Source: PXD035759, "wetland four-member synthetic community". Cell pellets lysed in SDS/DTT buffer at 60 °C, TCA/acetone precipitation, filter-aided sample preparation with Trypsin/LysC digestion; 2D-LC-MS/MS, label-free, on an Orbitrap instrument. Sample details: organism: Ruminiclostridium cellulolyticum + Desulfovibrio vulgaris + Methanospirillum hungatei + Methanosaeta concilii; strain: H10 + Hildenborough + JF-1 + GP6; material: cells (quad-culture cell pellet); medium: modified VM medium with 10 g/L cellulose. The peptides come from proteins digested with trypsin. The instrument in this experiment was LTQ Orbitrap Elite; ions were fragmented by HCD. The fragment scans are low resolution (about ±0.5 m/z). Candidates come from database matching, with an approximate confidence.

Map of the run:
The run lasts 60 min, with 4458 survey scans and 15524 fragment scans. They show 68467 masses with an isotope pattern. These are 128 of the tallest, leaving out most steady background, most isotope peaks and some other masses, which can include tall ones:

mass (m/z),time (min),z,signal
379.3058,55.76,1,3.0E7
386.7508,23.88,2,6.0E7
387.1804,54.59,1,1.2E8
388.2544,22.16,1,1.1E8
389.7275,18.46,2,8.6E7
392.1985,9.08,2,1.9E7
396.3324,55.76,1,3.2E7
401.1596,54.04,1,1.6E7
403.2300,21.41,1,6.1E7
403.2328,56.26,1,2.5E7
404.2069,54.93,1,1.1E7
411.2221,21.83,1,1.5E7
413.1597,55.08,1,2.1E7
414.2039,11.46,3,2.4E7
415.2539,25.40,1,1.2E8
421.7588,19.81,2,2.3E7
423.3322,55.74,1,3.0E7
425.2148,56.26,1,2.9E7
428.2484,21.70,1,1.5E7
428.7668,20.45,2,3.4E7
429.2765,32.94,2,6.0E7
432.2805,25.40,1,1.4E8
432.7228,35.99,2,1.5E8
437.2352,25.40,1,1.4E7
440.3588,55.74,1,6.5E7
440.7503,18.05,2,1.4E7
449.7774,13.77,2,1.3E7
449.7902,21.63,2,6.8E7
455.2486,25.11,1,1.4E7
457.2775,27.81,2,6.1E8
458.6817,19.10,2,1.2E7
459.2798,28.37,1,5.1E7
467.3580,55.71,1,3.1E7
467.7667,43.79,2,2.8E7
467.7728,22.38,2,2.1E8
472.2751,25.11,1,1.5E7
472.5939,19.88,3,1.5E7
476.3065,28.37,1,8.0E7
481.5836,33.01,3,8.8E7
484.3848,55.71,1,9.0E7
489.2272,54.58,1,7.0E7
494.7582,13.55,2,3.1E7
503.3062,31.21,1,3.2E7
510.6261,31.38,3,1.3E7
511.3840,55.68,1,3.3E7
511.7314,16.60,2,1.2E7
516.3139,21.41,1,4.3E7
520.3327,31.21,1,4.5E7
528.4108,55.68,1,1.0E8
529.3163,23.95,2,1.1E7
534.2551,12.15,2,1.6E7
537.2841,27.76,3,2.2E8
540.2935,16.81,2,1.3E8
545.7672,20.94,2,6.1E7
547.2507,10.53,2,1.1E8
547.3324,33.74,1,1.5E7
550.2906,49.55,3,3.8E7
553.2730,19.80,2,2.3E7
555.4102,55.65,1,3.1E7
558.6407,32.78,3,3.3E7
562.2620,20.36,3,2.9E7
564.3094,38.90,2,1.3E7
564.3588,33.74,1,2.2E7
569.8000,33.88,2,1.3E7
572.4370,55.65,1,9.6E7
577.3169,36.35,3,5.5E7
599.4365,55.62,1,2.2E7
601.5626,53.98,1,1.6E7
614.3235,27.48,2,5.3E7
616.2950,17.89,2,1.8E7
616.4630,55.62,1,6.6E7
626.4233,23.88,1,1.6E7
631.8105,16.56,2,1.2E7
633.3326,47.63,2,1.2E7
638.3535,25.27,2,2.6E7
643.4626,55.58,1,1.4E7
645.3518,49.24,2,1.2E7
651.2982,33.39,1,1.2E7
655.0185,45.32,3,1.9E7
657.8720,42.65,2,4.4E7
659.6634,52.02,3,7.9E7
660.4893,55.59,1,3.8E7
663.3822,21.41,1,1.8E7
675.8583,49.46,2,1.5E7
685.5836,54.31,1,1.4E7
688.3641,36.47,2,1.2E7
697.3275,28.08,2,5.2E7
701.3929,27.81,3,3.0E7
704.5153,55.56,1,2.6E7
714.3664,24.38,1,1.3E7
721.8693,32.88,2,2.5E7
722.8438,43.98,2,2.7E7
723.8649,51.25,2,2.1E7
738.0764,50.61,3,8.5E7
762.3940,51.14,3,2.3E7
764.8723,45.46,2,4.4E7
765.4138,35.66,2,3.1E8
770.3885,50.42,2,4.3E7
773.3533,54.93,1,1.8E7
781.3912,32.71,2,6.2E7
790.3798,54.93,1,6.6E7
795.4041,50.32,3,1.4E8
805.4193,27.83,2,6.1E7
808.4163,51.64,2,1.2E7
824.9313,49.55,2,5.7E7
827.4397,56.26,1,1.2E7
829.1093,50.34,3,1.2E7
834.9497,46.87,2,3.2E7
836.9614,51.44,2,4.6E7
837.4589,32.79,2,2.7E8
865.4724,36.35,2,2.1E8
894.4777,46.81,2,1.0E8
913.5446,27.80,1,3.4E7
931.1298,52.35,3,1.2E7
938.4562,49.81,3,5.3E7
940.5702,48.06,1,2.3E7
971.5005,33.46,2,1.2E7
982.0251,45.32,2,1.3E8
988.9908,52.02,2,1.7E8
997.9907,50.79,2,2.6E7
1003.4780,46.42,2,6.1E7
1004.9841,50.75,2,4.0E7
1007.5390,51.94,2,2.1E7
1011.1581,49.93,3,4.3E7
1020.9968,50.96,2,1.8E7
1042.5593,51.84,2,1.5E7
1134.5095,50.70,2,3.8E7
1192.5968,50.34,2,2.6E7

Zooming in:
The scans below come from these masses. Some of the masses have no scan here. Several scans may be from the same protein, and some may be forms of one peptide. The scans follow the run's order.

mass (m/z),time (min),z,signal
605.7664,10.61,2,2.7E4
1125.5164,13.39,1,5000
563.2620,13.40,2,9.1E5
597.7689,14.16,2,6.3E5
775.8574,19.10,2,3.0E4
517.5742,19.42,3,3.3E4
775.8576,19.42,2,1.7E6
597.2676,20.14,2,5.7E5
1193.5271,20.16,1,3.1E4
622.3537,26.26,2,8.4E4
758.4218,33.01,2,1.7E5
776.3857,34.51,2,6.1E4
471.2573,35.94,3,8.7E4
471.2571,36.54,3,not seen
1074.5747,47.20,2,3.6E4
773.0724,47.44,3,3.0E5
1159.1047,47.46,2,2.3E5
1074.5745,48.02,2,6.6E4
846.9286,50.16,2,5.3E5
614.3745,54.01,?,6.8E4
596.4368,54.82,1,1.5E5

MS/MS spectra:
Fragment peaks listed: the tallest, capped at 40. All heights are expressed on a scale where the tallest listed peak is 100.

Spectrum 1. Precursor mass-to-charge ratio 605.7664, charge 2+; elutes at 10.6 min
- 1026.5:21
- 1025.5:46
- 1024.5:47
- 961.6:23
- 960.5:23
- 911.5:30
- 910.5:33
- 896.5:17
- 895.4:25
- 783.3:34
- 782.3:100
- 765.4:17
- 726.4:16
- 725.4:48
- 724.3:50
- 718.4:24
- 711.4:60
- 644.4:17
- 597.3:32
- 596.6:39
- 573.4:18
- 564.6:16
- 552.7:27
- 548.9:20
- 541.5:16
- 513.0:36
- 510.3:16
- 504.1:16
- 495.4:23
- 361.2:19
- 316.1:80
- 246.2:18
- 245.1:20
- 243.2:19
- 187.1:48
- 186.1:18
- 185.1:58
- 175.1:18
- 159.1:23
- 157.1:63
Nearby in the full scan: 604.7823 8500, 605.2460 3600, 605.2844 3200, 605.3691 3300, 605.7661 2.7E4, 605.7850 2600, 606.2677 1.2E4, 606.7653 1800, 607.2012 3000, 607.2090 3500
Annotated peaks: 510.3 is y4, 597.3 is y5, 711.4 is y6, 782.3 is y7, 895.4 is y8, 1024.5 is y9, 513.0 is y9²⁺, 187.1 is b2, 316.1 is b3, 159.1 is a2, 596.6 is precursor-H2O²⁺, 783.3 is y7 isotope, 896.5 is y8 isotope
Peptide: ADELANSEM[+15.9949]SK (very high, 99%)
From: Nucleoid-associated protein Ccel_0243 (Ccel_0243, B8I550)

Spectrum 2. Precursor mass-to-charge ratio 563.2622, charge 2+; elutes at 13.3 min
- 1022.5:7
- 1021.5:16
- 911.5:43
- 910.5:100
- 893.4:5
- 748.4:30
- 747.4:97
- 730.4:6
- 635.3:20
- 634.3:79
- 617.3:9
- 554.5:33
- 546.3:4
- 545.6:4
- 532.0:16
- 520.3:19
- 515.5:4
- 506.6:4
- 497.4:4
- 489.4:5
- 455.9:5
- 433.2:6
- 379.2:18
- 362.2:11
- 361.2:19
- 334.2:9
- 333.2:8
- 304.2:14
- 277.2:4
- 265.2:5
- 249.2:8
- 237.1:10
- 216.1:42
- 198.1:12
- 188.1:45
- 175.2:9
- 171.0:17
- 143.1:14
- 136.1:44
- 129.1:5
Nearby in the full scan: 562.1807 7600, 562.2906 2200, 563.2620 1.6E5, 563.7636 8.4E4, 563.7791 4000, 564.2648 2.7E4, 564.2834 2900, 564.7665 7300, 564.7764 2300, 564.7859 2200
Annotated peaks: 175.2 is y1, 304.2 is y2, 433.2 is y3, 520.3 is y4, 634.3 is y5, 747.4 is y6, 910.5 is y7, 455.9 is y7²⁺, 506.6 is y8²⁺, 216.1 is b2, 379.2 is b3, 617.3 is y5-NH3, 730.4 is y6-NH3, 893.4 is y7-NH3, 497.4 is y8-H2O²⁺, 198.1 is b2-H2O, 361.2 is b3-H2O, 188.1 is a2, 554.5 is precursor-H2O²⁺, 136.1 is immonium Y, 635.3 is y5 isotope, 748.4 is y6 isotope, 911.5 is y7 isotope
Peptide: NTYLNSEER (very high, 99%)
From: Pantothenate synthetase (panC, B8I2Z3)

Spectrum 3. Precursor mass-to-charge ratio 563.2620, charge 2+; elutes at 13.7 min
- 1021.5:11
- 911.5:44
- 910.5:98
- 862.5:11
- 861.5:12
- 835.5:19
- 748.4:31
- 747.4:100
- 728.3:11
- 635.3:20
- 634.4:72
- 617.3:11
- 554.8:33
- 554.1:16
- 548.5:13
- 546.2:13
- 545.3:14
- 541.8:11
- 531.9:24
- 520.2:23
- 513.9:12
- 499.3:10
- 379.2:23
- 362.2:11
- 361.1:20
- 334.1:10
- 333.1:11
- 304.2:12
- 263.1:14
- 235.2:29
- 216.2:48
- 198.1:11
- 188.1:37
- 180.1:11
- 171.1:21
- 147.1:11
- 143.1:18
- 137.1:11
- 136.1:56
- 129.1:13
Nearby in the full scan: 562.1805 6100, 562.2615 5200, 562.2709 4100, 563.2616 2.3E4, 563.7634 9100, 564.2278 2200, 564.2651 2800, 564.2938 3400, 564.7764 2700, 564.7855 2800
Same precursor as scan 2 and at about the same time. Recurring here: that scan's b2, b3, y2, y4, y5, y6 and y7.
Annotated peaks: 304.2 is y2, 520.2 is y4, 634.4 is y5, 747.4 is y6, 910.5 is y7, 216.2 is b2, 379.2 is b3, 617.3 is y5-NH3, 198.1 is b2-H2O, 361.1 is b3-H2O, 188.1 is a2, 554.1 is precursor-H2O²⁺, 136.1 is immonium Y, 635.3 is y5 isotope, 748.4 is y6 isotope, 911.5 is y7 isotope
Peptide: NTYLNSEER (very high, 99%)
From: Pantothenate synthetase (panC, B8I2Z3)

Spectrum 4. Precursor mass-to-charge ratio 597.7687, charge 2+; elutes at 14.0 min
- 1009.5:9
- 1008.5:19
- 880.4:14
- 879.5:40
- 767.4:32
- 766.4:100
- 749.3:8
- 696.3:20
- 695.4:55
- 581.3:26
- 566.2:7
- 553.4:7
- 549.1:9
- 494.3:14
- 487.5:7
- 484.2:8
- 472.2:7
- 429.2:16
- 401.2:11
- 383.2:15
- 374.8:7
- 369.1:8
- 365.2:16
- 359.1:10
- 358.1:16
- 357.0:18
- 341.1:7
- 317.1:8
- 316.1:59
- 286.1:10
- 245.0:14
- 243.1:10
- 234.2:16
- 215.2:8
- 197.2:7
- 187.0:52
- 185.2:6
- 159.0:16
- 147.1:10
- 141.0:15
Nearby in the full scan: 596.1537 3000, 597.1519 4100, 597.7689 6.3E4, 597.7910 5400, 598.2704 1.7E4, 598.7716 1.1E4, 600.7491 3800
Compared with scan 1, the neutral mass is about 16.00 Da lighter. Recurring here: that scan's b2 and b3. Moved by the same mass: that scan's y4 to 494.3, y5 to 581.3, y6 to 695.4, y7 to 766.4, y8 to 879.5.
Annotated peaks: 147.1 is y1, 234.2 is y2, 365.2 is y3, 494.3 is y4, 581.3 is y5, 695.4 is y6, 766.4 is y7, 879.5 is y8, 1008.5 is y9, 187.0 is b2, 316.1 is b3, 429.2 is b4, 749.3 is y7-NH3, 374.8 is y7-H2O²⁺, 553.4 is y10-H2O²⁺, 159.0 is a2, 401.2 is a4, 696.3 is y6 isotope, 767.4 is y7 isotope, 880.4 is y8 isotope, 1009.5 is y9 isotope
Peptide: ADELANSEMSK (very high, 99%)
From: Nucleoid-associated protein Ccel_0243 (Ccel_0243, B8I550)

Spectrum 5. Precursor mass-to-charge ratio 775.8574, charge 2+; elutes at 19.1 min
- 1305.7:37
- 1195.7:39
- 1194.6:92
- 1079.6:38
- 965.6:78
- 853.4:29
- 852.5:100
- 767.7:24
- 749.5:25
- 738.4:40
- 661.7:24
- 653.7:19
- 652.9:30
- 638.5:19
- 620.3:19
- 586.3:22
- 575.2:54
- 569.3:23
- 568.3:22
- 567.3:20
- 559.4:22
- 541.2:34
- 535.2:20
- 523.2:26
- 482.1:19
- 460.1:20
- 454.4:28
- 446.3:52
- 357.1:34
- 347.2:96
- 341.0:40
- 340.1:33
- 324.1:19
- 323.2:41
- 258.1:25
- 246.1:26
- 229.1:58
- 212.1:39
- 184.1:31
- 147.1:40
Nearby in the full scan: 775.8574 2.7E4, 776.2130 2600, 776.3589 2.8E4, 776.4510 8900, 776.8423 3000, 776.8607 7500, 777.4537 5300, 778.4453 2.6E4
Annotated peaks: 147.1 is y1, 347.2 is y3, 446.3 is y4, 575.2 is y5, 738.4 is y6, 852.5 is y7, 965.6 is y8, 1079.6 is y9, 1194.6 is y10, 229.1 is b2, 357.1 is b3, 586.3 is b5, 258.1 is y2-H2O, 212.1 is b2-NH3, 340.1 is b3-NH3, 568.3 is b5-H2O, 569.3 is b5-NH3, 853.4 is y7 isotope, 1195.7 is y10 isotope
Peptide: NNQDNINYEVAEK (very high, 99%)
From: Adenylosuccinate lyase (Ccel_0723, B8I7U5)

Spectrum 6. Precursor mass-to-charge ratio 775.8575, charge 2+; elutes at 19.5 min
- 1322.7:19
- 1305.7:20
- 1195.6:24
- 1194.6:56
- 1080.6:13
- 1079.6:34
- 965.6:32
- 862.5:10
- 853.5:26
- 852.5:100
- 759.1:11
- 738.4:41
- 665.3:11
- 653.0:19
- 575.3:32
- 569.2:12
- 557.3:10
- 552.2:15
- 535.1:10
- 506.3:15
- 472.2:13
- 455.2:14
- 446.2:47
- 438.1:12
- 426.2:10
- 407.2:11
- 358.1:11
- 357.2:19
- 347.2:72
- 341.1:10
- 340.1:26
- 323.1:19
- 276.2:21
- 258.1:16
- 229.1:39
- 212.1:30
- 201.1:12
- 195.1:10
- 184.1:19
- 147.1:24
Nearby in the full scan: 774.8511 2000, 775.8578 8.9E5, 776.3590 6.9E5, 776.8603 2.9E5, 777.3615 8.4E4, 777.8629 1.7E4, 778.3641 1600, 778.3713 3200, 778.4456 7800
Same precursor as scan 5 and at about the same time. Shared peaks include that scan's y3, y4, y5, y6, y7, y8, y9 and y10.
Annotated peaks: 147.1 is y1, 276.2 is y2, 347.2 is y3, 446.2 is y4, 575.3 is y5, 738.4 is y6, 852.5 is y7, 965.6 is y8, 1079.6 is y9, 1194.6 is y10, 1322.7 is y11, 229.1 is b2, 357.2 is b3, 472.2 is b4, 258.1 is y2-H2O, 557.3 is y5-H2O, 1305.7 is y11-NH3, 653.0 is y11-H2O²⁺, 212.1 is b2-NH3, 340.1 is b3-NH3, 455.2 is b4-NH3, 569.2 is b5-NH3, 201.1 is a2, 853.5 is y7 isotope, 1080.6 is y9 isotope, 1195.6 is y10 isotope
Peptide: NNQDNINYEVAEK (very high, 99%)
From: Adenylosuccinate lyase (Ccel_0723, B8I7U5)

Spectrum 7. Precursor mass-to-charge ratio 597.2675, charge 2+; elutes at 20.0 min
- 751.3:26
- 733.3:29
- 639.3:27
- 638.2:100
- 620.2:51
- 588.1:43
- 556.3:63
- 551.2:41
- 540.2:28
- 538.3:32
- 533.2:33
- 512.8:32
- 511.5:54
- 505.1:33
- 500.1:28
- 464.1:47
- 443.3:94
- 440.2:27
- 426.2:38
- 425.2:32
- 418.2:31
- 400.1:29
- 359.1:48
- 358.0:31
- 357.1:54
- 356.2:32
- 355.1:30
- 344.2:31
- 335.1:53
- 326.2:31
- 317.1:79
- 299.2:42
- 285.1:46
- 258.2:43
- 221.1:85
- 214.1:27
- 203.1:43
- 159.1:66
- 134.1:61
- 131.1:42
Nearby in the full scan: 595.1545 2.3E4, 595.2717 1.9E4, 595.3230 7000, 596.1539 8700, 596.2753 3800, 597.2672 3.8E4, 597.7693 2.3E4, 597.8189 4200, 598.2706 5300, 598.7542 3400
Annotated peaks: 134.1 is y1, 221.1 is y2, 335.1 is y4, 464.1 is y5, 551.2 is y6, 638.2 is y7, 751.3 is y8, 159.1 is b2, 258.2 is b3, 443.3 is b5, 556.3 is b6, 733.3 is y8-H2O, 425.2 is b5-H2O, 426.2 is b5-NH3, 538.3 is b6-H2O, 131.1 is a2, 588.1 is precursor-H2O²⁺, 639.3 is y7 isotope
Peptide: SAVNALSSEGGSD (very high, 99%)
From: Arginine biosynthesis bifunctional protein ArgJ (argJ, B8I410)

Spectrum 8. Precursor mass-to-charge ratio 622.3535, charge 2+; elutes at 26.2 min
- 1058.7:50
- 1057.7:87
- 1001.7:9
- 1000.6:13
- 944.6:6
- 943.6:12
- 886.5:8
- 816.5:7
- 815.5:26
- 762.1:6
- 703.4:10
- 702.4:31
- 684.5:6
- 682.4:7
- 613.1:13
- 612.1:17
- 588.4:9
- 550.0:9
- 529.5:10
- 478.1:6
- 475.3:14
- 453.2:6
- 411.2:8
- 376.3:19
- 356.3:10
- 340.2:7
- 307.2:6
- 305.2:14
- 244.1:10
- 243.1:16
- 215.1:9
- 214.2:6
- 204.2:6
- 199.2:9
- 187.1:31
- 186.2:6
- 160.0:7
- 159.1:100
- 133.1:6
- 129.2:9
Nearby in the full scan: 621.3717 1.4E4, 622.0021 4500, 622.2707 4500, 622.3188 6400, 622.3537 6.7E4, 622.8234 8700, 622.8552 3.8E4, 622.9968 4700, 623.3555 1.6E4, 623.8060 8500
Annotated peaks: 204.2 is y2, 305.2 is y3, 376.3 is y4, 475.3 is y5, 588.4 is y6, 702.4 is y7, 815.5 is y8, 886.5 is y9, 943.6 is y10, 1000.6 is y11, 1057.7 is y12, 529.5 is y12²⁺, 187.1 is b2, 244.1 is b3, 129.2 is y1-H2O, 186.2 is y2-H2O, 684.5 is y7-H2O, 340.2 is b5-H2O, 411.2 is b6-H2O, 159.1 is a2, 703.4 is y7 isotope, 816.5 is y8 isotope, 944.6 is y10 isotope, 1001.7 is y11 isotope, 1058.7 is y12 isotope
Peptide: SVGGGAINIVATGK (very high, 99%)
From: Nucleoid-associated protein Ccel_0243 (Ccel_0243, B8I550)

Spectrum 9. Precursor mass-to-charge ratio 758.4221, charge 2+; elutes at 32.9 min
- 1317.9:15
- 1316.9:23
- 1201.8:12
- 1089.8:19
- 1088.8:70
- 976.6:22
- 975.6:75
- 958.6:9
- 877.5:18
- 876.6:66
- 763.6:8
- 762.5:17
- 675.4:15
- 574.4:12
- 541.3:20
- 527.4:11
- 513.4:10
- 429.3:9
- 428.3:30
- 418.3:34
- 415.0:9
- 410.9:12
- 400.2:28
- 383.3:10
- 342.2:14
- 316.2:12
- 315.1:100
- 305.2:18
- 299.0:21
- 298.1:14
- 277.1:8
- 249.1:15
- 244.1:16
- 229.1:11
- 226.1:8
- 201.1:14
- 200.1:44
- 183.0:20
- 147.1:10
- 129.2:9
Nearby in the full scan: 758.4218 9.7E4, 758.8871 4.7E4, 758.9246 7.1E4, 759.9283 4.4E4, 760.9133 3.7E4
Annotated peaks: 147.1 is y1, 305.2 is y3, 418.3 is y4, 574.4 is y6, 675.4 is y7, 762.5 is y8, 876.6 is y9, 975.6 is y10, 1088.8 is y11, 1201.8 is y12, 1316.9 is y13, 200.1 is b2, 315.1 is b3, 428.3 is b4, 541.3 is b5, 129.2 is y1-H2O, 958.6 is y10-NH3, 183.0 is b2-NH3, 298.1 is b3-NH3, 400.2 is a4, 513.4 is a5, 429.3 is b4 isotope, 763.6 is y8 isotope, 877.5 is y9 isotope, 976.6 is y10 isotope, 1089.8 is y11 isotope, 1317.9 is y13 isotope
Peptide: AQDILVNSTGVIGTK (very high, 99%)
From: Arginine biosynthesis bifunctional protein ArgJ (argJ, B8I410)

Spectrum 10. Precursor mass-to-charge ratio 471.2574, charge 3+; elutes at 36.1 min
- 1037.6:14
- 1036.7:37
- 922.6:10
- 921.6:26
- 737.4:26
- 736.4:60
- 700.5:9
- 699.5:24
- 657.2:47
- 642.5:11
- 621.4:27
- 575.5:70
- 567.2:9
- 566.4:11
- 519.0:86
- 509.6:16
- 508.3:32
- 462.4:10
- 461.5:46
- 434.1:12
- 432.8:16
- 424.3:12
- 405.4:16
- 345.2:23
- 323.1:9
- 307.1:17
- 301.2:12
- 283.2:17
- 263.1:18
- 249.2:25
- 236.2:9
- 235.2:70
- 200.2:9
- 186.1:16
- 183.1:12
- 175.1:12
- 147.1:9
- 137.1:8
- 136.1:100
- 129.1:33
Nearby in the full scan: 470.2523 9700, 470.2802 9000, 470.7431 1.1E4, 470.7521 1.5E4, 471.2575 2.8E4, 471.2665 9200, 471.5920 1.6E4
Annotated peaks: 175.1 is y1, 345.2 is y3, 508.3 is y4, 621.4 is y5, 736.4 is y6, 432.8 is y7²⁺, 921.6 is y8, 461.5 is y8²⁺, 1036.7 is y9, 519.0 is y9²⁺, 575.5 is y10²⁺, 657.2 is y11²⁺, 263.1 is b2, 566.4 is y10-H2O²⁺, 235.2 is a2, 136.1 is immonium Y, 737.4 is y6 isotope, 922.6 is y8 isotope, 1037.6 is y9 isotope
Peptide: VYIDGKDIYGLR (very high, 99%)
From: ABC transporter related (Ccel_1151, B8I008)

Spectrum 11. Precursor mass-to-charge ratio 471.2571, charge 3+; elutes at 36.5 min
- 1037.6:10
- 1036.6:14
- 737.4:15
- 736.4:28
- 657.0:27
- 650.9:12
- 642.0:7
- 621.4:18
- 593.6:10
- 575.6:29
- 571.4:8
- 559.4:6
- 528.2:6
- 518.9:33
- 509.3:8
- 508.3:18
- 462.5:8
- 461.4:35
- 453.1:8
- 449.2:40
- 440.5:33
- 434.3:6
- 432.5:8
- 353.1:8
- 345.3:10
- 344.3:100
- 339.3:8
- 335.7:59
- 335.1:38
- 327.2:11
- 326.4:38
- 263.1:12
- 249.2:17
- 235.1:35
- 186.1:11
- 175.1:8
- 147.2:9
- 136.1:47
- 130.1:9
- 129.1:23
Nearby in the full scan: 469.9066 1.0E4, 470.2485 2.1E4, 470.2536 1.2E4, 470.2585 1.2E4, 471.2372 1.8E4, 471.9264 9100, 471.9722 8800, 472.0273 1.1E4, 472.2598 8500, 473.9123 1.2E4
The same precursor as scan 10 and at about the same time. Recurring here: that scan's y4, y5, y6, y8²⁺, y9, y9²⁺, y10²⁺ and y11²⁺.
Annotated peaks: 175.1 is y1, 345.3 is y3, 508.3 is y4, 621.4 is y5, 736.4 is y6, 461.4 is y8²⁺, 1036.6 is y9, 518.9 is y9²⁺, 575.6 is y10²⁺, 657.0 is y11²⁺, 263.1 is b2, 235.1 is a2, 453.1 is b8²⁺ or y8-NH3²⁺, 136.1 is immonium Y, 509.3 is y4 isotope, 737.4 is y6 isotope, 1037.6 is y9 isotope
Peptide: VYIDGKDIYGLR (very high, 99%)
From: ABC transporter related (Ccel_1151, B8I008)

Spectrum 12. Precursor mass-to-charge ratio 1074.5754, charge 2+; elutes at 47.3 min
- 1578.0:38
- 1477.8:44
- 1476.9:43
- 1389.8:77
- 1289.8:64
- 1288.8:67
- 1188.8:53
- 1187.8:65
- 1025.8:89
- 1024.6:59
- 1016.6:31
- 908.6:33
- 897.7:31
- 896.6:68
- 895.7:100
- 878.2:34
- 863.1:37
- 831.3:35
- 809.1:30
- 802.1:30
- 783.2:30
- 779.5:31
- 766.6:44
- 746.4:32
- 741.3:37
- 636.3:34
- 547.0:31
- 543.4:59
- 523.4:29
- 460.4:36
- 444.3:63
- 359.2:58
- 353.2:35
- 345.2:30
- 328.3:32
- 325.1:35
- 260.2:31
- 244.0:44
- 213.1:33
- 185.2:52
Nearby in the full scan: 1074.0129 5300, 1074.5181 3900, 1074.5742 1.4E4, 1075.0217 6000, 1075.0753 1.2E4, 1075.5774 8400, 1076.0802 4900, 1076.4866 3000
Annotated peaks: 260.2 is y2, 444.3 is y4, 543.4 is y5, 895.7 is y9, 1024.6 is y10, 1187.8 is y11, 1288.8 is y12, 1389.8 is y13, 1476.9 is y14, 1578.0 is y15, 213.1 is b2, 328.3 is b3, 741.3 is b7-H2O, 185.2 is a2, 896.6 is y9 isotope, 1188.8 is y11 isotope, 1289.8 is y12 isotope, 1477.8 is y14 isotope
Peptide: LVDQ[+0.9840]NTSTTYEPVGVVAIIK (low, 50%) / LVDQN[+0.9840]TSTTYEPVGVVAIIK (low, 45%)
From: Uncharacterized protein (Ccel_2201, B8I4N9)

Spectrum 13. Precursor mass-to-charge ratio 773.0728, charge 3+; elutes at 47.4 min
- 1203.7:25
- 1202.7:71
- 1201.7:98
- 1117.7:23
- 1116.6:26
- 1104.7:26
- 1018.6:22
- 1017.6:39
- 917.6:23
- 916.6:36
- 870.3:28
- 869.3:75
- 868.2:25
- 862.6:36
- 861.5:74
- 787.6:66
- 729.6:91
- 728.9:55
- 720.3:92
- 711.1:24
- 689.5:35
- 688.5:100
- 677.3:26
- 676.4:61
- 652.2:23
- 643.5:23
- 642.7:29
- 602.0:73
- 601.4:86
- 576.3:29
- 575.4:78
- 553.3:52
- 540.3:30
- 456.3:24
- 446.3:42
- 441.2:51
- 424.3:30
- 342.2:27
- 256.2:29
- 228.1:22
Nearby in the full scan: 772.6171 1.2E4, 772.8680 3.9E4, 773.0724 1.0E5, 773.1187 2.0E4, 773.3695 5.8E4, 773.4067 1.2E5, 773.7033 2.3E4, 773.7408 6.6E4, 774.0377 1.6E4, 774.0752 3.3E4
Annotated peaks: 446.3 is y4, 575.4 is y5, 688.5 is y6, 787.6 is y7, 916.6 is y8, 1017.6 is y9, 1104.7 is y10, 1201.7 is y11, 601.4 is y11²⁺, 652.2 is y12²⁺, 728.9 is y14²⁺, 228.1 is b3, 342.2 is b4, 441.2 is b5, 540.3 is b6, 861.5 is b9, 1116.6 is b12, 424.3 is b5-NH3, 576.3 is y5 isotope, 689.5 is y6 isotope, 862.6 is b9 isotope, 917.6 is y8 isotope, 1018.6 is y9 isotope, 1117.7 is b12 isotope, 1202.7 is y11 isotope
Peptide: AGVNVVTGYPGTPSTEVLETVAR (very high, 99%)
From: Indolepyruvate oxidoreductase subunit IorA (Ccel_1389, B8I1E5)

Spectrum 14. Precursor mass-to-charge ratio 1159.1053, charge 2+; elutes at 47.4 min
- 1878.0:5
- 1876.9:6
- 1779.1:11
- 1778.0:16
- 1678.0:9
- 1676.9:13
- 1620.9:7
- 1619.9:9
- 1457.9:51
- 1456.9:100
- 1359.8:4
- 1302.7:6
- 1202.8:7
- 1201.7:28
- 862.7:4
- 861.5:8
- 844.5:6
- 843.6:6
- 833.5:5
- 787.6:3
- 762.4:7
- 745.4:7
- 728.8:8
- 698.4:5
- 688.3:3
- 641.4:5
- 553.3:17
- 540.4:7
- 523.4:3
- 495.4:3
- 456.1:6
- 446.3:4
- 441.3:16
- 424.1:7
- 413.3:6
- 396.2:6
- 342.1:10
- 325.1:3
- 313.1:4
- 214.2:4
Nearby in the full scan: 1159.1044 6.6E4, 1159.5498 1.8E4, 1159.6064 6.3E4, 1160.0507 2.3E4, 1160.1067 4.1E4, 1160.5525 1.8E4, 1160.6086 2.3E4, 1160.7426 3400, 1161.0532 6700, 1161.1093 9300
The same neutral mass as scan 13, in a different charge state and at about the same time. Recurring here: that scan's b5, b6, b9, y4, y6, y7, y11 and y14²⁺.
Annotated peaks: 446.3 is y4, 688.3 is y6, 787.6 is y7, 1201.7 is y11, 1302.7 is y12, 1359.8 is y13, 1456.9 is y14, 728.8 is y14²⁺, 1619.9 is y15, 1676.9 is y16, 1778.0 is y17, 1876.9 is y18, 342.1 is b4, 441.3 is b5, 540.4 is b6, 641.4 is b7, 698.4 is b8, 861.5 is b9, 325.1 is b4-NH3, 424.1 is b5-NH3, 523.4 is b6-NH3, 843.6 is b9-H2O, 844.5 is b9-NH3, 413.3 is a5, 833.5 is a9, 1202.8 is y11 isotope, 1457.9 is y14 isotope, 1620.9 is y15 isotope, 1678.0 is y16 isotope, 1779.1 is y17 isotope, 1878.0 is y18 isotope
Peptide: AGVNVVTGYPGTPSTEVLETVAR (very high, 99%)
From: Indolepyruvate oxidoreductase subunit IorA (Ccel_1389, B8I1E5)

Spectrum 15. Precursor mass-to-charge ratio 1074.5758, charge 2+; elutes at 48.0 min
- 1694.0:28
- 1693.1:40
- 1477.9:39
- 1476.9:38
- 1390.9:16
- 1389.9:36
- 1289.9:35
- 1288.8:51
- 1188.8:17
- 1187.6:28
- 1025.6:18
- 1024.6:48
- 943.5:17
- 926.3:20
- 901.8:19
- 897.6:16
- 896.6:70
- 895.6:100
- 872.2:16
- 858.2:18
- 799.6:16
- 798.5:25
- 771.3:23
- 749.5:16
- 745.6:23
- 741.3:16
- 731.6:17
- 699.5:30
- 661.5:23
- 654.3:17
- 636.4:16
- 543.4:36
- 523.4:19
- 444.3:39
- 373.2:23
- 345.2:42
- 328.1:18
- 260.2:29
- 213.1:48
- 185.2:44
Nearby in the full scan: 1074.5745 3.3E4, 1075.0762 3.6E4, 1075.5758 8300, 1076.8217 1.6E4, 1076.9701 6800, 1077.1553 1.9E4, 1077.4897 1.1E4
Annotated peaks: 260.2 is y2, 373.2 is y3, 444.3 is y4, 543.4 is y5, 699.5 is y7, 798.5 is y8, 895.6 is y9, 1024.6 is y10, 1187.6 is y11, 1288.8 is y12, 1389.9 is y13, 1476.9 is y14, 1693.1 is y16, 213.1 is b2, 328.1 is b3, 654.3 is b6-H2O, 741.3 is b7-H2O, 943.5 is b9-H2O, 185.2 is a2, 799.6 is y8 isotope, 896.6 is y9 isotope, 1025.6 is y10 isotope, 1188.8 is y11 isotope, 1289.9 is y12 isotope, 1390.9 is y13 isotope, 1477.9 is y14 isotope, 1694.0 is y16 isotope
Peptide: LVDQN[+0.9840]TSTTYEPVGVVAIIK (low, 60%) / LVDQ[+0.9840]NTSTTYEPVGVVAIIK (very low, 35%)
From: Uncharacterized protein (Ccel_2201, B8I4N9)

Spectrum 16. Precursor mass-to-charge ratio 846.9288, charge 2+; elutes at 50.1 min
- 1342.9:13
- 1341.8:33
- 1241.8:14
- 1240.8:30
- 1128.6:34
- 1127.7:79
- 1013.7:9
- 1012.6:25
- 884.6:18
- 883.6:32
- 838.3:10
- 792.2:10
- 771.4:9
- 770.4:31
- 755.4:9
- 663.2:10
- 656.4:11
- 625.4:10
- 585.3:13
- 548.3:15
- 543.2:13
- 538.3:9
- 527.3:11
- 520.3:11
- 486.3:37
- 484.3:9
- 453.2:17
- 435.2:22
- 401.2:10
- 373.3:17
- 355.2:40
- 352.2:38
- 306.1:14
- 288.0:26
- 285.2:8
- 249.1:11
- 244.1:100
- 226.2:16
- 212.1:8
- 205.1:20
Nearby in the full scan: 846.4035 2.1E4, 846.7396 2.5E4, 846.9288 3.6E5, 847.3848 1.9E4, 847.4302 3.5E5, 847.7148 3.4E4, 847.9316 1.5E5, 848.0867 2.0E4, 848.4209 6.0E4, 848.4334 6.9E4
Annotated peaks: 244.1 is y2, 373.3 is y3, 486.3 is y4, 585.3 is y5, 656.4 is y6, 770.4 is y7, 883.6 is y8, 1012.6 is y9, 1127.7 is y10, 1240.8 is y11, 1341.8 is y12, 205.1 is b2, 352.2 is b3, 453.2 is b4, 226.2 is y2-H2O, 355.2 is y3-H2O, 435.2 is b4-H2O, 548.3 is b5-H2O, 663.2 is b6-H2O, 538.3 is a5, 771.4 is y7 isotope, 884.6 is y8 isotope, 1013.7 is y9 isotope, 1128.6 is y10 isotope, 1241.8 is y11 isotope, 1342.9 is y12 isotope
Peptide: FGM[+15.9949]TLDELNAVLEPK (very high, 99%)
From: Adenylosuccinate lyase (Ccel_0723, B8I7U5)

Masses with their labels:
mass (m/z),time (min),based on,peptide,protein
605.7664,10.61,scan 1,ADELANSEM[+15.9949]SK,Ccel_0243
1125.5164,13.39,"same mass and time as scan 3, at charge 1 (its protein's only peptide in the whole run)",NTYLNSEER,panC (rests on one peptide)
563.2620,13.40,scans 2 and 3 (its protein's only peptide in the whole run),NTYLNSEER,panC (rests on one peptide)
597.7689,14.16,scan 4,ADELANSEMSK,Ccel_0243
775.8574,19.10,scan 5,NNQDNINYEVAEK,Adenylosuccinate lyase (B8I7U5)
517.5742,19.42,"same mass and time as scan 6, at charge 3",NNQDNINYEVAEK,Adenylosuccinate lyase (B8I7U5)
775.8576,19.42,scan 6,NNQDNINYEVAEK,Adenylosuccinate lyase (B8I7U5)
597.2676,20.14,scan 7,SAVNALSSEGGSD,argJ
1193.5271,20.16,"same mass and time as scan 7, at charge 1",SAVNALSSEGGSD,argJ
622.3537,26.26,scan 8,SVGGGAINIVATGK,Ccel_0243
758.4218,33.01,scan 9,AQDILVNSTGVIGTK,argJ
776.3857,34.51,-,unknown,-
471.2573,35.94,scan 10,VYIDGKDIYGLR,ABC transporter related (B8I008)
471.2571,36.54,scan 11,VYIDGKDIYGLR,ABC transporter related (B8I008)
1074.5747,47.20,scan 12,LVDQ[+0.9840]NTSTTYEPVGVVAIIK (site uncertain),Uncharacterized protein (B8I4N9)
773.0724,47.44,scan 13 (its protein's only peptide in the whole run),AGVNVVTGYPGTPSTEVLETVAR,Indolepyruvate oxidoreductase subunit IorA (B8I1E5) (rests on one peptide)
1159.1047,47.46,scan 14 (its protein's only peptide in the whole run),AGVNVVTGYPGTPSTEVLETVAR,Indolepyruvate oxidoreductase subunit IorA (B8I1E5) (rests on one peptide)
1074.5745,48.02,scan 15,LVDQN[+0.9840]TSTTYEPVGVVAIIK (site uncertain),Uncharacterized protein (B8I4N9)
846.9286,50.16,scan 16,FGM[+15.9949]TLDELNAVLEPK,Adenylosuccinate lyase (B8I7U5)
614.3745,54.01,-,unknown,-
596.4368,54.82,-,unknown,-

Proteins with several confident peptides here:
- Scans 1, 4 and 8: 2 peptides of Nucleoid-associated protein Ccel_0243 (Ccel_0243, B8I550). These scans cover residues 44-57 and 93-103 of its 115 residues.
- Scans 5, 6 and 16: 2 peptides of Adenylosuccinate lyase (Ccel_0723, B8I7U5). These scans cover residues 59-71 and 425-439 of its 475 residues.
- Scans 7 and 9: 2 peptides of Arginine biosynthesis bifunctional protein ArgJ (argJ, B8I410). These scans cover residues 105-119 and 131-143 of its 400 residues.